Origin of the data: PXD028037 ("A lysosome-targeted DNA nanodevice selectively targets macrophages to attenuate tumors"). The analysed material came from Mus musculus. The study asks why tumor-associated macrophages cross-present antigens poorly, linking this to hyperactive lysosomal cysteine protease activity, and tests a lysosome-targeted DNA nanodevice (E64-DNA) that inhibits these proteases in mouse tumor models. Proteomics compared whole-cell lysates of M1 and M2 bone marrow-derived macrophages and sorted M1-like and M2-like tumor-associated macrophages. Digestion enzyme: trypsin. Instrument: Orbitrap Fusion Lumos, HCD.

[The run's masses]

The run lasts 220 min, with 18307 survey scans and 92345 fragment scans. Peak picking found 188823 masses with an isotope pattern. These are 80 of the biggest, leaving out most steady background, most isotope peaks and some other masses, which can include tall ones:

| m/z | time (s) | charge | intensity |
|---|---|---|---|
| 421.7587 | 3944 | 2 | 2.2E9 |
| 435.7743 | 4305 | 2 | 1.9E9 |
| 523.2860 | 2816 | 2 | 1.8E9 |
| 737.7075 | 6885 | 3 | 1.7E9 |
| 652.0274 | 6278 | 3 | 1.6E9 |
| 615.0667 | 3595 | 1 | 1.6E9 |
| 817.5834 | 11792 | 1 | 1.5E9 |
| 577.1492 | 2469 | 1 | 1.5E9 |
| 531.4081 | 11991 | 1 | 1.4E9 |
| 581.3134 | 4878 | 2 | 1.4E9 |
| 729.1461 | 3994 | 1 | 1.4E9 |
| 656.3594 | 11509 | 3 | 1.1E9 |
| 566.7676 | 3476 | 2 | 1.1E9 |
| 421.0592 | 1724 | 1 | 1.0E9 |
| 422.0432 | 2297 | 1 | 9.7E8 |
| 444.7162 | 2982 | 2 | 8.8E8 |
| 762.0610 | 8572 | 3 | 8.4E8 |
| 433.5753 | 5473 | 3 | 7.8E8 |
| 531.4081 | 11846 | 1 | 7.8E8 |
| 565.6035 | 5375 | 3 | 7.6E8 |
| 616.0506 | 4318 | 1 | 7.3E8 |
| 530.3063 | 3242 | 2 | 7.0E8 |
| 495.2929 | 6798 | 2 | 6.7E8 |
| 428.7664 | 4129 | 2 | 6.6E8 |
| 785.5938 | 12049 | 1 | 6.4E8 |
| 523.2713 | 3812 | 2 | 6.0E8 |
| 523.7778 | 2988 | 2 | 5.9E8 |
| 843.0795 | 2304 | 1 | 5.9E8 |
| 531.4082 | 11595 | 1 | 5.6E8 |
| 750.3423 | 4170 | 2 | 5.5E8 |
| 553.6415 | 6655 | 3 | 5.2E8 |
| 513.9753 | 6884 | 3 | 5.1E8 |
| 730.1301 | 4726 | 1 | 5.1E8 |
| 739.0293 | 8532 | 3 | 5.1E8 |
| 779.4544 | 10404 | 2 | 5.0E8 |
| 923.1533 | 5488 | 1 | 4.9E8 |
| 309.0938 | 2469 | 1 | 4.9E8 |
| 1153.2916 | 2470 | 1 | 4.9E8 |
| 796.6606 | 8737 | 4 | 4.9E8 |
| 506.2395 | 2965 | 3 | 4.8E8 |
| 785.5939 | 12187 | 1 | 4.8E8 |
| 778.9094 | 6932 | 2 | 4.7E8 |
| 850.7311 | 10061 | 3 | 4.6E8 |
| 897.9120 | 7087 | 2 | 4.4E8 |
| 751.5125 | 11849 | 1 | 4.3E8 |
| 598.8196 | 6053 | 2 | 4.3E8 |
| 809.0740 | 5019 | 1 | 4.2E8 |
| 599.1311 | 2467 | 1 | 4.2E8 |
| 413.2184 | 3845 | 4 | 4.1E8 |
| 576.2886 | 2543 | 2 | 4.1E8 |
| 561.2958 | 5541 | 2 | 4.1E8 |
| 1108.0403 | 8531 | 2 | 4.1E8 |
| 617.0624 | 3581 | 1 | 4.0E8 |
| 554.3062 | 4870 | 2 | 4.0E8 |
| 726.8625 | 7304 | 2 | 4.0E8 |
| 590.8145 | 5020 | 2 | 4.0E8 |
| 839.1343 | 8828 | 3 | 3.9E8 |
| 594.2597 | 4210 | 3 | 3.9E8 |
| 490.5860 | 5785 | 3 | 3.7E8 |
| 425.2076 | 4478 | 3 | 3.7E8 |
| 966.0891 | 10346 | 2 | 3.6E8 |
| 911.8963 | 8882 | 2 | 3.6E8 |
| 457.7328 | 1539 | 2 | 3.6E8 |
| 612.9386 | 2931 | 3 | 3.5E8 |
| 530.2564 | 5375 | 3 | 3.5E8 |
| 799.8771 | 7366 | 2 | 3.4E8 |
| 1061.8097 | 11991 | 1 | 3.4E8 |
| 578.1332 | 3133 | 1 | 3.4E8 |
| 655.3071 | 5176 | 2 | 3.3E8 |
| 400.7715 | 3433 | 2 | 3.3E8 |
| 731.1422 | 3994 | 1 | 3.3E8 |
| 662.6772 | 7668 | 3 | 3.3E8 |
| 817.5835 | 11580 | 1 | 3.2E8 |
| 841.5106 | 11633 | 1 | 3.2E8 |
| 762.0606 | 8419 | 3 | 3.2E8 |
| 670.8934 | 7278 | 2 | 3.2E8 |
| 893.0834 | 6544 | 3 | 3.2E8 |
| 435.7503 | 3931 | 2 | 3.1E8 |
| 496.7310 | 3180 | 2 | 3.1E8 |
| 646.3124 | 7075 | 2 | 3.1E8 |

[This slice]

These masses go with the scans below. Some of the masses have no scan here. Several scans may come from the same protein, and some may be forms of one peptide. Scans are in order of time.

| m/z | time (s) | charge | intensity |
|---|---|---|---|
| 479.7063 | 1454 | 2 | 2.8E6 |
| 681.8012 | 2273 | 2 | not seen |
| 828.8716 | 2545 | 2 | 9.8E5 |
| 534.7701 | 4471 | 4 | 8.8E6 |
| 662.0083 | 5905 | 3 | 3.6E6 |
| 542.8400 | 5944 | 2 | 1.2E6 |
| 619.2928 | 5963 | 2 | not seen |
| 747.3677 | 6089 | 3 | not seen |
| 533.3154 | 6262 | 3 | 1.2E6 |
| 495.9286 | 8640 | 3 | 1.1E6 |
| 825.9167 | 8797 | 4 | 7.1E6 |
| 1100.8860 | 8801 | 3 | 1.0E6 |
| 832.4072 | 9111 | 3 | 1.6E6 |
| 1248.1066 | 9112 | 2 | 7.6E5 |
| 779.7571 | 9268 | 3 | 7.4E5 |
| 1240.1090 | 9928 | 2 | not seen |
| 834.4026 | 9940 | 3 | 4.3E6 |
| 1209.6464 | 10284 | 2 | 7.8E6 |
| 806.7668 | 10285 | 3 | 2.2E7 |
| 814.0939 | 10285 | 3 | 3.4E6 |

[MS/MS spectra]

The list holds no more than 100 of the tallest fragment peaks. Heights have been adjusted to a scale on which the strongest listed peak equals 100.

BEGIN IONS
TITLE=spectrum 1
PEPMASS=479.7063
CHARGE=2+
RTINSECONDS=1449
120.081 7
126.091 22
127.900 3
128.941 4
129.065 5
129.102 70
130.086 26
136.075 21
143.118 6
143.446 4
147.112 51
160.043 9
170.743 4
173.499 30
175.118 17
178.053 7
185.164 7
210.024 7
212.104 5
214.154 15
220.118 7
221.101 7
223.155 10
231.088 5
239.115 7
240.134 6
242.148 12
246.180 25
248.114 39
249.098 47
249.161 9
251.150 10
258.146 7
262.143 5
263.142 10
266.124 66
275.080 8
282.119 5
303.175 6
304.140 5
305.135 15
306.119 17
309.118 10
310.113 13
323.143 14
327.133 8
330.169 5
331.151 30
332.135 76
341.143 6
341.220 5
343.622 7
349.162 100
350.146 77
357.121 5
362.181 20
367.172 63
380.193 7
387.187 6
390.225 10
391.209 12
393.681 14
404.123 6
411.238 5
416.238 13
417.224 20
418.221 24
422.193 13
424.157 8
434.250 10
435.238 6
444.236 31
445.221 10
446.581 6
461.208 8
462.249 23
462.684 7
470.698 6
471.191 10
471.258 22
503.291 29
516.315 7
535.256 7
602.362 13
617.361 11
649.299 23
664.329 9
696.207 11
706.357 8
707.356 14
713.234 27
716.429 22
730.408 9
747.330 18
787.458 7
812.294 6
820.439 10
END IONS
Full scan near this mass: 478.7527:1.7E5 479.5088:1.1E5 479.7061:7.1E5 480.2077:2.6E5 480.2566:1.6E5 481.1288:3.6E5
Top candidate: no confident match

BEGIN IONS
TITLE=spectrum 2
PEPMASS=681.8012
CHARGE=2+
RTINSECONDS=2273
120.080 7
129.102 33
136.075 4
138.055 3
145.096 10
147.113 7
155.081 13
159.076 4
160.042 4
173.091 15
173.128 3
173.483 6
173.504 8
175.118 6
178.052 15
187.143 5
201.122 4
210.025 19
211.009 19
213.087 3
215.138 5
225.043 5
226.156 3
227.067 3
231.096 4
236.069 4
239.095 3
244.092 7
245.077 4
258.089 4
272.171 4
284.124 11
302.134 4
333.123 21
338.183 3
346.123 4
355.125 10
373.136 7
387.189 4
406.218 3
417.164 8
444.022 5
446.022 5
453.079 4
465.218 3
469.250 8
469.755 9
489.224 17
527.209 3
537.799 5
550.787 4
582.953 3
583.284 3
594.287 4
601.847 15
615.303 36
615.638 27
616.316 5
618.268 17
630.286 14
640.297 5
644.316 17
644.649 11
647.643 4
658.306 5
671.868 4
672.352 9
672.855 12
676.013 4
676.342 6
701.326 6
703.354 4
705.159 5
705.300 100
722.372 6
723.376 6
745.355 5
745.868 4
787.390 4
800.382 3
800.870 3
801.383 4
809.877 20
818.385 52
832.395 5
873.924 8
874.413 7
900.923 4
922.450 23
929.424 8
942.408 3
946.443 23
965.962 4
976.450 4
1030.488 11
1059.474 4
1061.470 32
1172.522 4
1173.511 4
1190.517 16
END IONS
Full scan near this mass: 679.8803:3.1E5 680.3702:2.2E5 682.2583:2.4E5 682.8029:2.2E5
Top candidate: ATEDQLSERPC(+57.02)G (confidence 0.99)
From: Rho guanine nucleotide exchange factor 6 (Arhgef6, Q8K4I3)
Peaks accounted for:
y(6)	705.300
y(7)	818.385
y(9)	1061.470
y(8)	946.443
y(3)	333.123
y(4)	489.224
y(5)	618.268
y(10)	1190.517
b(2)	173.091
b(2)-H2O	155.081
b(9)	1030.488
b(3)-H2O	284.124
a(2)	145.096
internal-EDQ-H2O	355.125
y(8)-NH3	929.424
b(4)	417.164
internal-DQ	244.092
internal-EDQ	373.136
b(6)	658.306
b(6)-H2O	640.297
b(3)	302.134
internal-LS	201.122
internal-TE	231.096
internal-TED	346.123
y(2)	236.069
internal-PC(+57.02)	258.089
internal-ED	245.077
y(7)-H2O	800.382
internal-LS-CO	173.128
b(5)-H2O	527.209
y(8)-NH3++	465.218
internal-TE-H2O	213.087
internal-ED-H2O	227.067

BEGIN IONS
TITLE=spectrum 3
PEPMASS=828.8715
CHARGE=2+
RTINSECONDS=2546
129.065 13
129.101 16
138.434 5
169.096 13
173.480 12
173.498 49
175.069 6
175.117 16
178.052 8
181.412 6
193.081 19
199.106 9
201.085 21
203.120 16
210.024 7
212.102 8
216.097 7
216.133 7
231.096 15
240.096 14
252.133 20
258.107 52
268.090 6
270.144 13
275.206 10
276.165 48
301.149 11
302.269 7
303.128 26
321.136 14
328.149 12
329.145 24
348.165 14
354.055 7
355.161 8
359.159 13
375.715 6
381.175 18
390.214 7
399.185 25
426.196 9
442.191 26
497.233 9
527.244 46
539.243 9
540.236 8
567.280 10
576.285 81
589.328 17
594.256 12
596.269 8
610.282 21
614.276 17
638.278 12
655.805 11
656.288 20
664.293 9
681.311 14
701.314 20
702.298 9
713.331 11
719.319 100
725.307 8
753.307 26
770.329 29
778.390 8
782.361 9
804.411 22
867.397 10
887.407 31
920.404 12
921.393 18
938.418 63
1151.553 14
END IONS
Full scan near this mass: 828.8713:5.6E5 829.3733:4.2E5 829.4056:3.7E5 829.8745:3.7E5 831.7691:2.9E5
Top candidate: AGEAPTENPAPATEQSS (confidence 0.99)
From: Y-box-binding protein 3 (Ybx3, Q9JKB3)
Peaks accounted for:
y(7)	719.319
b(10)	938.418
b(3)	258.107
b(6)	527.244
y(9)	887.407
b(8)	770.329
internal-PTEN	442.191
b(8)-NH3	753.307
y(3)-H2O	303.128
internal-EAPT	399.185
b(4)	329.145
internal-EA	201.085
internal-PTENPA	610.282
b(7)	656.288
y(7)-H2O	701.314
internal-APT-H2O	252.133
y(2)	193.081
b(10)-NH3	921.393
internal-PATEQS	614.276
internal-TE	231.096
y(3)	321.136
b(3)-H2O	240.096
internal-APT	270.144
b(2)	129.065
internal-AP	169.096
b(10)-H2O	920.404
internal-PTE	328.149
b(7)-H2O	638.278
a(4)	301.149
b(5)	426.196
y(7)-NH3	702.298
internal-PT	199.106
internal-PTENP	539.243
internal-GEAP	355.161
internal-NP	212.102
internal-QS	216.097
y(2)-H2O	175.069

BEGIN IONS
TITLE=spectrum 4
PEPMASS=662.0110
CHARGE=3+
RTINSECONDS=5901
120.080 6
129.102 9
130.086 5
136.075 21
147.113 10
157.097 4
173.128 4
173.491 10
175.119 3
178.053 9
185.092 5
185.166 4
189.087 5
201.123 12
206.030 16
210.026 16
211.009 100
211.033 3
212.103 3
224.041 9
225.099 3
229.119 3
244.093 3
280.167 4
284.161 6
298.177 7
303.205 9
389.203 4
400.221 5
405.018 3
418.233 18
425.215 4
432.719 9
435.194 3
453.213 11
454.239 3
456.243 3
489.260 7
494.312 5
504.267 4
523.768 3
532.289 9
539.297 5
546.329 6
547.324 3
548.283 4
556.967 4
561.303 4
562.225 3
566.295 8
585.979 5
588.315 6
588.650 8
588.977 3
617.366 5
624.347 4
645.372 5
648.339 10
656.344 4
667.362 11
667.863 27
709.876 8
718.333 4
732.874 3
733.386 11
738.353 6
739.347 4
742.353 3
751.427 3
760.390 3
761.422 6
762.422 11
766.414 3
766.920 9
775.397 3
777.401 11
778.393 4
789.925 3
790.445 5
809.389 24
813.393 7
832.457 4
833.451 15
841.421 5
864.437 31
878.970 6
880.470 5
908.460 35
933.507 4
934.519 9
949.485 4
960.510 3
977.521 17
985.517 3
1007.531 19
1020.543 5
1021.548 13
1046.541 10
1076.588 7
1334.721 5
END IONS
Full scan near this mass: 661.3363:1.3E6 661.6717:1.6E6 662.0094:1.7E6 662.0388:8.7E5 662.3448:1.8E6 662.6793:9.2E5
Top candidate: DLSHIGDAVVISC(+57.02)AKN(+0.98)GVK (confidence 0.99)
From: Proliferating cell nuclear antigen (Pcna, P17918)
Peaks accounted for:
b(9)	908.460
y(8)	864.437
b(8)	809.389
b(10)	1007.531
y(4)	418.233
y(9)	977.521
a(2)	201.123
y(7)	777.401
b(4)	453.213
y(1)	147.113
y(8)++	432.719
y(3)	303.205
y(1)-H2O	129.102
b(5)	566.295
y(14)++	709.876
y(9)++	489.260
y(10)	1076.588
b(7)	738.353
y(5)	546.329
y(17)+++	585.979
y(6)	617.366
b(16)++	841.421
y(1)-NH3	130.086
y(4)-H2O	400.221
y(7)++	389.203
prec-NH3+++	656.344
b(5)-H2O	548.283
y(16)+++	556.967
a(4)	425.215
b(10)++	504.267
y(15)++	766.414
b(15)-NH3++	775.397
b(4)-H2O	435.194
b(2)	229.119
internal-GDA	244.093

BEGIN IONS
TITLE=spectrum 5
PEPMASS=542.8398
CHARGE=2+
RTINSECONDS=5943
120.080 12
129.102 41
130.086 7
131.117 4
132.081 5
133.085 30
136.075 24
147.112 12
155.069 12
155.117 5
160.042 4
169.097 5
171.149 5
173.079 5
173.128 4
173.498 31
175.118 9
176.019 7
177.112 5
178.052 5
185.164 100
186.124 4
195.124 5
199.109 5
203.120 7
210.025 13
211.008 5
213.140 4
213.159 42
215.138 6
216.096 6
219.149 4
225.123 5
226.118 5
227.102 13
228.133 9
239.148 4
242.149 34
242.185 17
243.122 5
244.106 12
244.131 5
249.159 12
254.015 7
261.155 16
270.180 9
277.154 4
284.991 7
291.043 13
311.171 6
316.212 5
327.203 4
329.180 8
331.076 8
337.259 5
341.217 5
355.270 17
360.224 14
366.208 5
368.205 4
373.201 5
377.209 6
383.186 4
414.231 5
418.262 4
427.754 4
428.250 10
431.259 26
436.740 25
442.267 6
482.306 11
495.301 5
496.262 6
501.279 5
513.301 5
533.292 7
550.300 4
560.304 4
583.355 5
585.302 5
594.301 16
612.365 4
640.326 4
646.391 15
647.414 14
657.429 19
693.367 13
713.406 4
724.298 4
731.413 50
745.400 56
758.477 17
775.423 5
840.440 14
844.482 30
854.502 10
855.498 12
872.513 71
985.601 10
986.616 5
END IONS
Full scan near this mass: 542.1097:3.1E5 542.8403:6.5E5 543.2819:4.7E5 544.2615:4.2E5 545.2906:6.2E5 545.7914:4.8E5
Top candidate: VLNTLLAVNK (confidence 0.99)
From: Rho guanine nucleotide exchange factor 6 (Arhgef6, Q8K4I3)
Peaks accounted for:
a(2)	185.164
y(8)	872.513
b(2)	213.159
y(1)-H2O	129.102
y(4)	431.259
y(6)	657.429
y(7)	758.477
y(2)	261.155
y(3)	360.224
y(8)-NH3	855.498
y(1)	147.112
y(8)-H2O	854.502
b(4)	428.250
y(9)	985.601
internal-LNT	329.180
y(1)-NH3	130.086
internal-LNT-H2O	311.171
internal-LNTL	442.267
y(2)-NH3	244.131
y(4)-NH3	414.231
b(3)	327.203
y(8)-H2O++	427.754

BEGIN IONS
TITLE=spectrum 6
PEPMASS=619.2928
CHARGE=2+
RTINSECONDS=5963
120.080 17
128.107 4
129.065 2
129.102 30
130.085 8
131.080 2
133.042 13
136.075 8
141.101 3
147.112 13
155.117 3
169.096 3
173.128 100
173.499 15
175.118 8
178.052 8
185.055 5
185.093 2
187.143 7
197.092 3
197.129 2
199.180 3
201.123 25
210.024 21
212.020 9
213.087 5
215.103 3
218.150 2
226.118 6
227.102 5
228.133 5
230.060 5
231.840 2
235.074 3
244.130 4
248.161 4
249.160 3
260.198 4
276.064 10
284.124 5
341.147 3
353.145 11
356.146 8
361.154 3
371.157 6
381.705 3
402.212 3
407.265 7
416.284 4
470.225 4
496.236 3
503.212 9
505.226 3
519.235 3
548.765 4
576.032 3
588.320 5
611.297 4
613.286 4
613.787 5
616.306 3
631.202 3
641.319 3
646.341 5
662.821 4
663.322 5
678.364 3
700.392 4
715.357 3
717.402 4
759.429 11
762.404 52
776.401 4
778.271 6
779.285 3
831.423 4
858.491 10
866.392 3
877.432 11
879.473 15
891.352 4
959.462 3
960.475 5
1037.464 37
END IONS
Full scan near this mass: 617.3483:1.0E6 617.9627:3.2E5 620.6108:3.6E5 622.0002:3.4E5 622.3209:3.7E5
Top candidate: TVC(+57.02)DPEEFLK (confidence 0.99)
From: Rho guanine nucleotide exchange factor 6 (Arhgef6, Q8K4I3)
Peaks accounted for:
a(2)	173.128
y(6)	762.404
y(8)	1037.464
y(1)-H2O	129.102
b(2)	201.123
Imm-F	120.080
Imm-C(cam)	133.042
y(1)	147.112
y(7)	877.432
internal-C(+57.02)D	276.064
internal-PEEF	503.212
y(1)-NH3	130.085
internal-PEE	356.146
y(3)	407.265
internal-PE	227.102
internal-DP	213.087
y(2)	260.198
y(6)++	381.705
y(8)++	519.235
b(3)	361.154
internal-DP-CO	185.093

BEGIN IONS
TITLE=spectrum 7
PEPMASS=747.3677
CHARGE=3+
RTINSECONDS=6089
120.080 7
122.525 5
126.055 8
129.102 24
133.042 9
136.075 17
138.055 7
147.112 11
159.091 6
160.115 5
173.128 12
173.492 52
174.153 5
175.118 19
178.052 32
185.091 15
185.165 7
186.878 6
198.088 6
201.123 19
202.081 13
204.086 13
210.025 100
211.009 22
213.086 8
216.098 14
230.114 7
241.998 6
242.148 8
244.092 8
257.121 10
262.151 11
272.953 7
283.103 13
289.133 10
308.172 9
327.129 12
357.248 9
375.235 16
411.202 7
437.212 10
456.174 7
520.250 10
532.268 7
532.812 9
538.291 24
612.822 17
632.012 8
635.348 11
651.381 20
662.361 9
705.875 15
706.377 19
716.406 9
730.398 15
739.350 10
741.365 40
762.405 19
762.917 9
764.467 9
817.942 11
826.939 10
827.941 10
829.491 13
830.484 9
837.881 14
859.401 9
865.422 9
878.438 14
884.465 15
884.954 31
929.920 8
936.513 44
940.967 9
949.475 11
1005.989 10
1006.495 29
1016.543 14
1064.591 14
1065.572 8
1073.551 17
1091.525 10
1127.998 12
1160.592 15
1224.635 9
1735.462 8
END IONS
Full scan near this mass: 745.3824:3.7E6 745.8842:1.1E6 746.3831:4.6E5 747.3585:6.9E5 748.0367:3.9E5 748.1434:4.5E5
Top candidate: QTNEDELSVC(+57.02)KGDIIYVTR (confidence 0.99)
From: Rho guanine nucleotide exchange factor 6 (Arhgef6, Q8K4I3)
Peaks accounted for:
y(8)	936.513
prec-H2O+++	741.365
y(4)	538.291
y(5)	651.381
y(1)	175.118
y(12)++ 13C	706.377
y(13)++	762.405
Imm-Y	136.075
y(10)++	612.822
y(3)	375.235
y(12)++	705.875
y(15)++	884.465
y(9)	1064.591
b(3)-NH3	327.129
y(14)-H2O++	817.942
y(17)++	1005.989
y(14)++	826.939
y(6)	764.467
y(9)++	532.812
y(11)++	662.361
Imm-C(cam)	133.042
y(10)	1224.635
b(2)-NH3	213.086
b(2)	230.114
b(4)-NH3	456.174

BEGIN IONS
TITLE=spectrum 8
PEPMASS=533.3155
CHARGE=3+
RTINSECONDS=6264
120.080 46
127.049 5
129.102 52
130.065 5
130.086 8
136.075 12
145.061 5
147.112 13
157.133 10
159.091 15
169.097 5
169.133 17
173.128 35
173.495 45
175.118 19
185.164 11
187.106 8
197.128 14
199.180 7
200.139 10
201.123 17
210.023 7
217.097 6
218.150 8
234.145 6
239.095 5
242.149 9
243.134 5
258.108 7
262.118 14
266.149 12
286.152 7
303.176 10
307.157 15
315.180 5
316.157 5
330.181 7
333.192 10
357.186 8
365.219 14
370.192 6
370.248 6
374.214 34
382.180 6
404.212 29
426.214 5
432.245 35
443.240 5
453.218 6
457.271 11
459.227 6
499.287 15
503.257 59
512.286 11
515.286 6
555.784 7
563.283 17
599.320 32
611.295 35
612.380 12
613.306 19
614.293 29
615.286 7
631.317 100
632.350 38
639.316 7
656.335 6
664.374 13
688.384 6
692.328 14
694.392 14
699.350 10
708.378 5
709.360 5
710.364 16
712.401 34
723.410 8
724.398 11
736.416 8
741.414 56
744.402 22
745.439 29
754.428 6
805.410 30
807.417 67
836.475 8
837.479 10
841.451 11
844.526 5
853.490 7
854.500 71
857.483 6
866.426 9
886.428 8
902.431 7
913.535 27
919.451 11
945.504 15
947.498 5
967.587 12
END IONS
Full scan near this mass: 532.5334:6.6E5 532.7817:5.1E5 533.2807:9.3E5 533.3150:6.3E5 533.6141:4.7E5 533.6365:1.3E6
Top candidate: WKQPLTVIVTPTSK (confidence 0.90)
From: E3 ubiquitin-protein ligase Itchy (Itch, Q8C863)
Peaks accounted for:
y(1)-H2O	129.102
y(6)	632.350
y(4)	432.245
y(7)	745.439
Imm-W	159.091
y(1)	147.112
y(1)-NH3	130.086
b(7)-NH3	836.475
b(6)-H2O	736.416
b(7)	853.490
y(2)	234.145
y(5)-H2O	515.286
b(6)	754.428
b(2)	315.180
y(8)	844.526
b(3)-NH3	426.214
b(3)	443.240
Further peaks fit a co-eluting peptide: KLQELELLQEAQR [z=3] - y(1) 175.118, y(2) 303.176, y(3) 374.214, b(4) 499.287, y(4) 503.257, y(5) 631.317, b(6) 741.414, y(6) 744.402, b(7) 854.500, y(7) 857.483, b(8) 967.587

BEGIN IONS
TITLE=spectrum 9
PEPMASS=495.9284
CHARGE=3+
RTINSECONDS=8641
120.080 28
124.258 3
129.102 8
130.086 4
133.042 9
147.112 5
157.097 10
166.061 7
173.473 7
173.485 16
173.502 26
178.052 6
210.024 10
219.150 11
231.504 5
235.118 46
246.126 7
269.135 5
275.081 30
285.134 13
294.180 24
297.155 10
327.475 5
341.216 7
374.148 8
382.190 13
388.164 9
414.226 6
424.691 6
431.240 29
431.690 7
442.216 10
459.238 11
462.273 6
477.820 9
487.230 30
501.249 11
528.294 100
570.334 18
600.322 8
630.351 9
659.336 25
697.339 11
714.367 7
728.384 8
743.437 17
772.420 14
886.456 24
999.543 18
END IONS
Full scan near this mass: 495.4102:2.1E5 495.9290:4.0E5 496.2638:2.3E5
Top candidate: VGGC(+57.02)LLNLMPHFK (confidence 0.99)
From: Rho guanine nucleotide exchange factor 6 (Arhgef6, Q8K4I3)
Peaks accounted for:
y(4)	528.294
internal-PH	235.118
internal-GGC(+57.02)	275.081
b(5)	487.230
y(3)	431.240
Imm-F	120.080
y(5)	659.336
y(2)	294.180
y(7)	886.456
y(8)	999.543
y(6)	772.420
internal-HF	285.134
internal-PHF	382.190
b(7)-NH3	697.339
a(5)	459.238
internal-C(+57.02)LLN	501.249
b(2)	157.097
Imm-C(cam)	133.042
internal-GGC(+57.02)L	388.164
a(2)	129.102
b(4)	374.148
b(6)	600.322
b(7)	714.367
internal-LLN	341.216
y(1)	147.112
y(1)-NH3	130.086

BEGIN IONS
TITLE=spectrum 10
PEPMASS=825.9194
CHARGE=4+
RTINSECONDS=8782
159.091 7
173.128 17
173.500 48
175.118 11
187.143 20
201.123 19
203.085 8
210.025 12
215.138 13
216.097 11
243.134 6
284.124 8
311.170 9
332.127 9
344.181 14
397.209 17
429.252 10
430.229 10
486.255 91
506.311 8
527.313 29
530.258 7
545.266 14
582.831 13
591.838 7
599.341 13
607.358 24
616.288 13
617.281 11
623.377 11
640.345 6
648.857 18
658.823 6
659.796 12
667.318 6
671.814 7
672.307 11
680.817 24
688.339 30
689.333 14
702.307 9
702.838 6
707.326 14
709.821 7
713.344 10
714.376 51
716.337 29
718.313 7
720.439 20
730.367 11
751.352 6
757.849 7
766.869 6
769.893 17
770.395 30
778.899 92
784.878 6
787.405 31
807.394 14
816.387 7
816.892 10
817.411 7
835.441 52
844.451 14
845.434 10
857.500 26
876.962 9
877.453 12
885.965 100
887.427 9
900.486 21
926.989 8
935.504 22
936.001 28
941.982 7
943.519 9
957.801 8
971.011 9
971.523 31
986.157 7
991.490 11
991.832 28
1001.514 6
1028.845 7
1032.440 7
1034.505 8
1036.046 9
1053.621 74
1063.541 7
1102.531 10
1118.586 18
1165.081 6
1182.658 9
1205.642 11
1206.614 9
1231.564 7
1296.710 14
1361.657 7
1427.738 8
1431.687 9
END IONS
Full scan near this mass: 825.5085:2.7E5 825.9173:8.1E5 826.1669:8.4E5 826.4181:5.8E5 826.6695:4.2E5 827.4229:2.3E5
Top candidate: LSQTSNVDKEEEAVTIEMNEPVHLTFALR (confidence 0.99)
From: Proliferating cell nuclear antigen (Pcna, P17918)
Peaks accounted for:
y(15)++	885.965
y(13)++	778.899
y(9)	1053.621
y(14)++	835.441
y(12)++	714.376
y(13)-NH3++	770.395
y(9)++	527.313
b(13)++	716.337
y(16)++ 13C	936.001
y(26)+++ 13C	991.832
y(7)	857.500
b(12)++	680.817
y(5)	607.358
y(16)++	935.504
y(6)	720.439
internal-TI-CO	187.143
b(2)	201.123
y(11)++	648.857
a(2)	173.128
y(13)-H2O++	769.893
internal-TIE	344.181
b(15)-H2O++	807.394
y(11)	1296.710
b(13)-H2O++	707.326
internal-TI	215.138
b(11)++	616.288
y(10)-H2O++	582.831
y(15)-NH3++	877.453
y(1)	175.118
y(26)+++	991.490
internal-SQ	216.097
b(7)	730.367
b(12)-NH3++	672.307
y(7)++	429.252
b(10)	1102.531
b(4)	430.229
b(7)-NH3	713.344
b(15)++ 13C	816.892
y(17)++	971.011
y(10)	1182.658
y(15)-H2O++	876.962
b(13)	1431.687
b(3)-H2O	311.170
y(12)	1427.738
y(4)	506.311
y(16)-NH3++	926.989
y(25)+++	957.801
b(12)-H2O++	671.814
b(15)++	816.387
y(10)++	591.838
b(11)	1231.564
y(11)-NH3++	640.345
internal-IE	243.134

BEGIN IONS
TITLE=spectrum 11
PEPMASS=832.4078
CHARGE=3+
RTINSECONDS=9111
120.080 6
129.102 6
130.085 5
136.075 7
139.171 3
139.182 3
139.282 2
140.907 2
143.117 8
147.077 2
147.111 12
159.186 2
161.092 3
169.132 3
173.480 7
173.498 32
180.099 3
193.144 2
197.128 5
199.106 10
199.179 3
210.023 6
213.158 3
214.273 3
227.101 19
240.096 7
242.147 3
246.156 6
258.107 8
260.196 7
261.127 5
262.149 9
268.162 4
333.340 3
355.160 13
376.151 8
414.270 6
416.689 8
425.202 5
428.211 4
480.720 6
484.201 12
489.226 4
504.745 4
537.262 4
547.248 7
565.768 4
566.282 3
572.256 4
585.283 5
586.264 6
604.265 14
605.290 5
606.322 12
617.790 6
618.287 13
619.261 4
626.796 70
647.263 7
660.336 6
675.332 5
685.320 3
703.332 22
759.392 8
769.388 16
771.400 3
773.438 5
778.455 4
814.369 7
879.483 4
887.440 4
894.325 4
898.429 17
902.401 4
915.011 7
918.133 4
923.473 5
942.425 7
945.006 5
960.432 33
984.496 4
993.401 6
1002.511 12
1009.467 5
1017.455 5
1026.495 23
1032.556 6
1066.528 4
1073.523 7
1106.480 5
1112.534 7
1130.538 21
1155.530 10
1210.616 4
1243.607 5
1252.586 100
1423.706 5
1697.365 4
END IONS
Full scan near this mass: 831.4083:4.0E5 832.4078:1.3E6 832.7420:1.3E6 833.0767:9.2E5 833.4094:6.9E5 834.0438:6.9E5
Top candidate: LM(+15.99)DLDVEQLGIPEQEYSC(+57.02)VIK (confidence 0.99)
From: Proliferating cell nuclear antigen (Pcna, P17918)
Peaks accounted for:
y(10)	1252.586
y(10)++	626.796
b(8)	960.432
y(8)	1026.495
b(6)	703.332
b(10)	1130.538
internal-PE	227.101
y(7)	898.429
y(6)	769.388
b(5)	604.265
y(10)-NH3++	618.287
internal-PEQ	355.160
y(5)	606.322
internal-PEQE	484.201
y(1)	147.111
internal-PE-CO	199.106
y(9)	1155.530
internal-EQ	258.107
y(13)-H2O++	759.392
b(3)	376.151
y(2)	260.196
b(8)-H2O	942.425
Imm-Y	136.075
b(7)-H2O	814.369
internal-PEQEY	647.263
b(10)-H2O	1112.534
internal-EQ-H2O	240.096
b(9)	1073.523
y(10)-H2O++	617.790
y(1)-H2O	129.102
b(11)	1243.607
y(8)-NH3	1009.467
b(2)-CH4SO	197.128
a(6)	675.332
b(2)	261.127
y(1)-NH3	130.085
y(8)-H2O++	504.745
internal-EQLG	428.211
b(6)-H2O	685.320
internal-VI	213.158

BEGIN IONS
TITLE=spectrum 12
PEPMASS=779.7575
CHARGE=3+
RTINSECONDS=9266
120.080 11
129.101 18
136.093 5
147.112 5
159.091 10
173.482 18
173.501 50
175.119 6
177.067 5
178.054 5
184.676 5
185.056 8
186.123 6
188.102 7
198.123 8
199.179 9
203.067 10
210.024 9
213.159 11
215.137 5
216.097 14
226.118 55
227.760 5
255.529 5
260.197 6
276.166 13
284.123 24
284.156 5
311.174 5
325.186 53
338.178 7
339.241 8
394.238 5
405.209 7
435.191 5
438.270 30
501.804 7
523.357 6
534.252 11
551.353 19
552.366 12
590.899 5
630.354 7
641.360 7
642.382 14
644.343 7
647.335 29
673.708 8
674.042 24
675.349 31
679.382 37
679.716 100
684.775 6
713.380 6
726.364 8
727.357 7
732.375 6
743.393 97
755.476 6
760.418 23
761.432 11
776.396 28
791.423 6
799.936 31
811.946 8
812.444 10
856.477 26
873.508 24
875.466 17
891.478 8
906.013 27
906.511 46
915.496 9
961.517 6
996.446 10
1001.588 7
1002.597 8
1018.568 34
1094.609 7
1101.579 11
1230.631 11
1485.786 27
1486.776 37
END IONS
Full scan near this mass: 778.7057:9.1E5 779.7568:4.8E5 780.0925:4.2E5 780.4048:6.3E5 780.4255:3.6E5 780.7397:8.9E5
Top candidate: DSVPQVLLPEEEKLIIEETR (confidence 0.99)
From: Rho guanine nucleotide exchange factor 6 (Arhgef6, Q8K4I3)
Peaks accounted for:
y(12)++	743.393
internal-VPQ	325.186
y(15)++ 13C	906.511
y(17)+++	679.382
y(17)++	1018.568
y(13)++	799.936
internal-PQVL	438.270
y(5)	647.335
y(15)++	906.013
y(12)	1485.786
y(14)++	856.477
b(3)-H2O	284.123
y(7)	873.508
y(6)	760.418
internal-PQVLL	551.353
y(2)	276.166
y(4)	534.252
b(2)	203.067
internal-PEEEKL	726.364
y(8) 13C	1002.597
b(2)-H2O	185.056
y(3)	405.209
y(8)	1001.588
y(16)-NH3++	961.517
y(1)	175.119
y(13)-NH3++	791.423

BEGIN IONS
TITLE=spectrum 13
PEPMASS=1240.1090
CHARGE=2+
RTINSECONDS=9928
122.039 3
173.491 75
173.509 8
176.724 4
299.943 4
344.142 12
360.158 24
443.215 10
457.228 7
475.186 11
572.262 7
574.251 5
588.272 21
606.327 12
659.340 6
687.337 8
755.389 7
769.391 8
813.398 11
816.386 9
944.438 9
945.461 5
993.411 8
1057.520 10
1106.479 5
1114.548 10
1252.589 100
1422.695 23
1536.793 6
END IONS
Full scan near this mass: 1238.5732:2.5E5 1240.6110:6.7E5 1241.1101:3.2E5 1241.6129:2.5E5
Against scan 11, the neutral mass is about 16.00 Da lighter. Shared peaks include that scan's y(5), y(6) and y(10). Moved by the same mass: scan 11's b(3) to 360.158, b(5) to 588.272, b(6) to 687.337, b(8) to 944.438, b(9) to 1057.520.
Top candidate: LMDLDVEQLGIPEQEYSC(+57.02)VIK (confidence 0.99)
From: Proliferating cell nuclear antigen (Pcna, P17918)
Peaks accounted for:
y(10)	1252.589
b(3)	360.158
y(12)	1422.695
b(5)	588.272
internal-DLD	344.142
y(5)	606.327
internal-MDLD	475.186
b(10)	1114.548
b(9)	1057.520
internal-DLDV	443.215
b(8)	944.438
b(7)	816.386
b(6)	687.337
y(6)	769.391
internal-LDVE	457.228
a(6)	659.340

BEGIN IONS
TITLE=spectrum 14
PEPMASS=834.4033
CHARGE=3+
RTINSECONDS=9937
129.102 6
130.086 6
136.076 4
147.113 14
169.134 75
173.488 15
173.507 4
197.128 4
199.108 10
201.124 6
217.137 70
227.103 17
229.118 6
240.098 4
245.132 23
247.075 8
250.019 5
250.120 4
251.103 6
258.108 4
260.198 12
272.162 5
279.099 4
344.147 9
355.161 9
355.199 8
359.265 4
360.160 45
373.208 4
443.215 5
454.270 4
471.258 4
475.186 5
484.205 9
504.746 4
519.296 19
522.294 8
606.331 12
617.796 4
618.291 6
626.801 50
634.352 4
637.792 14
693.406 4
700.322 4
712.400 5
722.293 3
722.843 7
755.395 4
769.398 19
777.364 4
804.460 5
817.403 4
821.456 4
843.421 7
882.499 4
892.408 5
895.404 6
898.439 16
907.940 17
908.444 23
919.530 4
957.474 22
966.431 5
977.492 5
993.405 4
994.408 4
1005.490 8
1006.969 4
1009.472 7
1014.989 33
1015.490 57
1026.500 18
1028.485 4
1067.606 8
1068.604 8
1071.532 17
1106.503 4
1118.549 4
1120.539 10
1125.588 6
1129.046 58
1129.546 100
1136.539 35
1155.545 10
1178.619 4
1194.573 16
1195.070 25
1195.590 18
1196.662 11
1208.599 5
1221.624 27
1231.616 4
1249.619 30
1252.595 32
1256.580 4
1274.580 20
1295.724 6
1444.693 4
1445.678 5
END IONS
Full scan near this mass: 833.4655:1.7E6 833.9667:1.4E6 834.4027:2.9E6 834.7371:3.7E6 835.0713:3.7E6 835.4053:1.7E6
Top candidate: no reliable match

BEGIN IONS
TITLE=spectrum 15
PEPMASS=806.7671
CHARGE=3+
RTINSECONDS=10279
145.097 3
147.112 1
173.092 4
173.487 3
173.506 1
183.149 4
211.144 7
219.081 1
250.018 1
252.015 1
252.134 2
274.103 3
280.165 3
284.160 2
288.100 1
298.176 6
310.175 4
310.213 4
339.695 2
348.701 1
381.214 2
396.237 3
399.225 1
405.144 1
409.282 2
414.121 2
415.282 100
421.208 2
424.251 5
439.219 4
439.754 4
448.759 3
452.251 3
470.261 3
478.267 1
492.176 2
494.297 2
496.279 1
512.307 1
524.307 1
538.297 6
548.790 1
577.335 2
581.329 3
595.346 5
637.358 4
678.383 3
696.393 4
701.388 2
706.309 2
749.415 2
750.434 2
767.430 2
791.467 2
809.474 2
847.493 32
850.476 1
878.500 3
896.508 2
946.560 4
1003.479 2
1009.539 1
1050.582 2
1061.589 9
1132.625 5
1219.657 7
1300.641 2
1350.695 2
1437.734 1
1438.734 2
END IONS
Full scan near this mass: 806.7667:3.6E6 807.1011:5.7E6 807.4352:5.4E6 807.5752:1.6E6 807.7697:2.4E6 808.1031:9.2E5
Top candidate: ATPLSPTVTLSMSADVPLVVEYK (confidence 0.99)
From: Proliferating cell nuclear antigen (Pcna, P17918)
Peaks accounted for:
y(7)	847.493
y(9)	1061.589
y(11)	1219.657
internal-PLS	298.176
y(7)++	424.251
internal-PLSPTV	595.346
y(10)	1132.625
internal-VPL	310.213
y(5)	637.358
y(2)	310.175
y(8)	946.560
b(2)	173.092
y(3)	439.219
internal-SAD	274.103
b(5)	470.261
b(5)-H2O	452.251
a(2)	145.097
internal-PLS-H2O	280.165
internal-VPLV	409.282
y(6)	750.434
b(3)-H2O	252.134
y(3)-H2O	421.208
internal-PLVVEY	701.388
b(8)	767.430
b(8)-H2O	749.415
b(11)-H2O	1050.582
y(12)	1350.695
y(13) 13C	1438.734
internal-TPLS	399.225
internal-MSAD	405.144
y(13)	1437.734
internal-PLSPT	496.279
y(1)	147.112
y(19)-H2O++	1009.539
internal-PTVTL	512.307

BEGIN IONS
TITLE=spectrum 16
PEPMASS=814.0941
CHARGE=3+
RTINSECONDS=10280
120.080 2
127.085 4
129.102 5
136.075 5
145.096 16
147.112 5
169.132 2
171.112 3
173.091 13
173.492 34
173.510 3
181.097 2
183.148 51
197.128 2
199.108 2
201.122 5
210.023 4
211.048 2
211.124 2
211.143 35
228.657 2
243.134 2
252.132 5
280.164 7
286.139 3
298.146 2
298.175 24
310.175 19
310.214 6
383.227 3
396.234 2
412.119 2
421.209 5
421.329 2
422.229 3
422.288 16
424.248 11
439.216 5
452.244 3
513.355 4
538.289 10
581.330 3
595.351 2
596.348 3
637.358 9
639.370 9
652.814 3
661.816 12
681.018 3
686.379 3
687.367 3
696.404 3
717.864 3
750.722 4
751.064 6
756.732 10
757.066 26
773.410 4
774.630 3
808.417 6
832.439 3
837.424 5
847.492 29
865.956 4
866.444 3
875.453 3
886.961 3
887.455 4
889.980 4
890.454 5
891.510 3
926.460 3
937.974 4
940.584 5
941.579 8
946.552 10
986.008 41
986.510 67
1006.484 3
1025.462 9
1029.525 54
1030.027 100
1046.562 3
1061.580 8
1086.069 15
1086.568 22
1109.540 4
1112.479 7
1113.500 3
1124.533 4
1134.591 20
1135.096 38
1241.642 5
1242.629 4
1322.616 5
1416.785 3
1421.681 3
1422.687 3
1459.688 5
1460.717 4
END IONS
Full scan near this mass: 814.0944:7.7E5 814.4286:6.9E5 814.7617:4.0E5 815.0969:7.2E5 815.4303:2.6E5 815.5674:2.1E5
Relative to scan 15, the neutral mass is about 21.98 Da heavier. Recurring here: scan 15's b(2), y(1), y(2), y(3), y(5), y(7), y(7)++ and y(8). Moved by the same mass: that scan's y(11) to 1241.642, y(13) to 1459.688.
Top candidate: ATPLSPTVTLSMSADVPLVVEYK + a sodium ion in place of a proton (+21.982 Da) (site open) (confidence 0.90)
From: Proliferating cell nuclear antigen (Pcna, P17918)
Peaks accounted for:
y(19)++ 13C	1030.027
y(18)++ 13C	986.510
y(19)++	1029.525
y(18)++	986.008
y(21)++ 13C	1135.096
y(7)	847.492
y(21)+++ 13C	757.066
internal-PLS	298.175
y(20)++ 13C	1086.568
y(21)++	1134.591
y(2)	310.175
a(2)	145.096
y(20)++	1086.069
b(2)	173.091
y(7)++	424.248
y(21)+++	756.732
y(4)	538.289
y(8)	946.552
y(5)	637.358
internal-PLS-H2O	280.164
prec-NH3+++	808.417
internal-VPL	310.214
y(15)++	837.424
y(3)-H2O	421.209
Imm-Y	136.075
y(13)	1459.688
b(3)-H2O	252.132
y(1)	147.112
y(11)	1241.642
y(3)	439.216
y(1)-H2O	129.102
y(16)++ 13C	887.455
b(5)-H2O	452.244
y(16)++	886.961
b(4)	383.227
internal-SPT	286.139

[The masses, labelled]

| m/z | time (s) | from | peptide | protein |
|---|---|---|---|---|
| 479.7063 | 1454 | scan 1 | no label | - |
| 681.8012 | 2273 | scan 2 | ATEDQLSERPC(+57.02)G | Arhgef6 |
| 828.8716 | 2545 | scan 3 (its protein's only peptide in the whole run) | AGEAPTENPAPATEQSS | Ybx3 (rests on one peptide) |
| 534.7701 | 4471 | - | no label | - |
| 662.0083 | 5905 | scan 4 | DLSHIGDAVVISC(+57.02)AKN(+0.98)GVK | Pcna |
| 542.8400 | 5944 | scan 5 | VLNTLLAVNK | Arhgef6 |
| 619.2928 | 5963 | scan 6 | TVC(+57.02)DPEEFLK | Arhgef6 |
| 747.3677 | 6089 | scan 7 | QTNEDELSVC(+57.02)KGDIIYVTR | Arhgef6 |
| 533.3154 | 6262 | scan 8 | WKQPLTVIVTPTSK | Itch |
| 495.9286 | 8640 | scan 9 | VGGC(+57.02)LLNLMPHFK | Arhgef6 |
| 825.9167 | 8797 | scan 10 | LSQTSNVDKEEEAVTIEMNEPVHLTFALR | Pcna |
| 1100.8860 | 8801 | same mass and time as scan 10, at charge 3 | LSQTSNVDKEEEAVTIEMNEPVHLTFALR | Pcna |
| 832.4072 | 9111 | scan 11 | LM(+15.99)DLDVEQLGIPEQEYSC(+57.02)VIK | Pcna |
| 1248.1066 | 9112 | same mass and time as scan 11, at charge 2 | LM(+15.99)DLDVEQLGIPEQEYSC(+57.02)VIK | Pcna |
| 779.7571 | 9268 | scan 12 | DSVPQVLLPEEEKLIIEETR | Arhgef6 |
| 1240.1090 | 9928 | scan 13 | LMDLDVEQLGIPEQEYSC(+57.02)VIK | Pcna |
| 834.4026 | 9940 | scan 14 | no label | - |
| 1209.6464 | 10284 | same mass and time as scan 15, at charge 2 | ATPLSPTVTLSMSADVPLVVEYK | Pcna |
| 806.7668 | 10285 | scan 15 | ATPLSPTVTLSMSADVPLVVEYK | Pcna |
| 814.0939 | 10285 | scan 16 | ATPLSPTVTLSMSADVPLVVEYK with a sodium ion in place of a proton (+21.982 Da); the site is not settled | Pcna |

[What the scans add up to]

- Scans 2, 5, 6, 7, 9 and 12: 6 peptides of Rho guanine nucleotide exchange factor 6 (Arhgef6, Q8K4I3). These scans cover residues 23-32, 99-120, 172-190, 315-327 and 678-697 of its 771 residues.
- Scans 4, 10, 11, 13, 15 and 16: 4 peptides of Proliferating cell nuclear antigen (Pcna, P17918). These scans cover residues 118-138, 150-168, 182-210 and 218-240 of its 261 residues.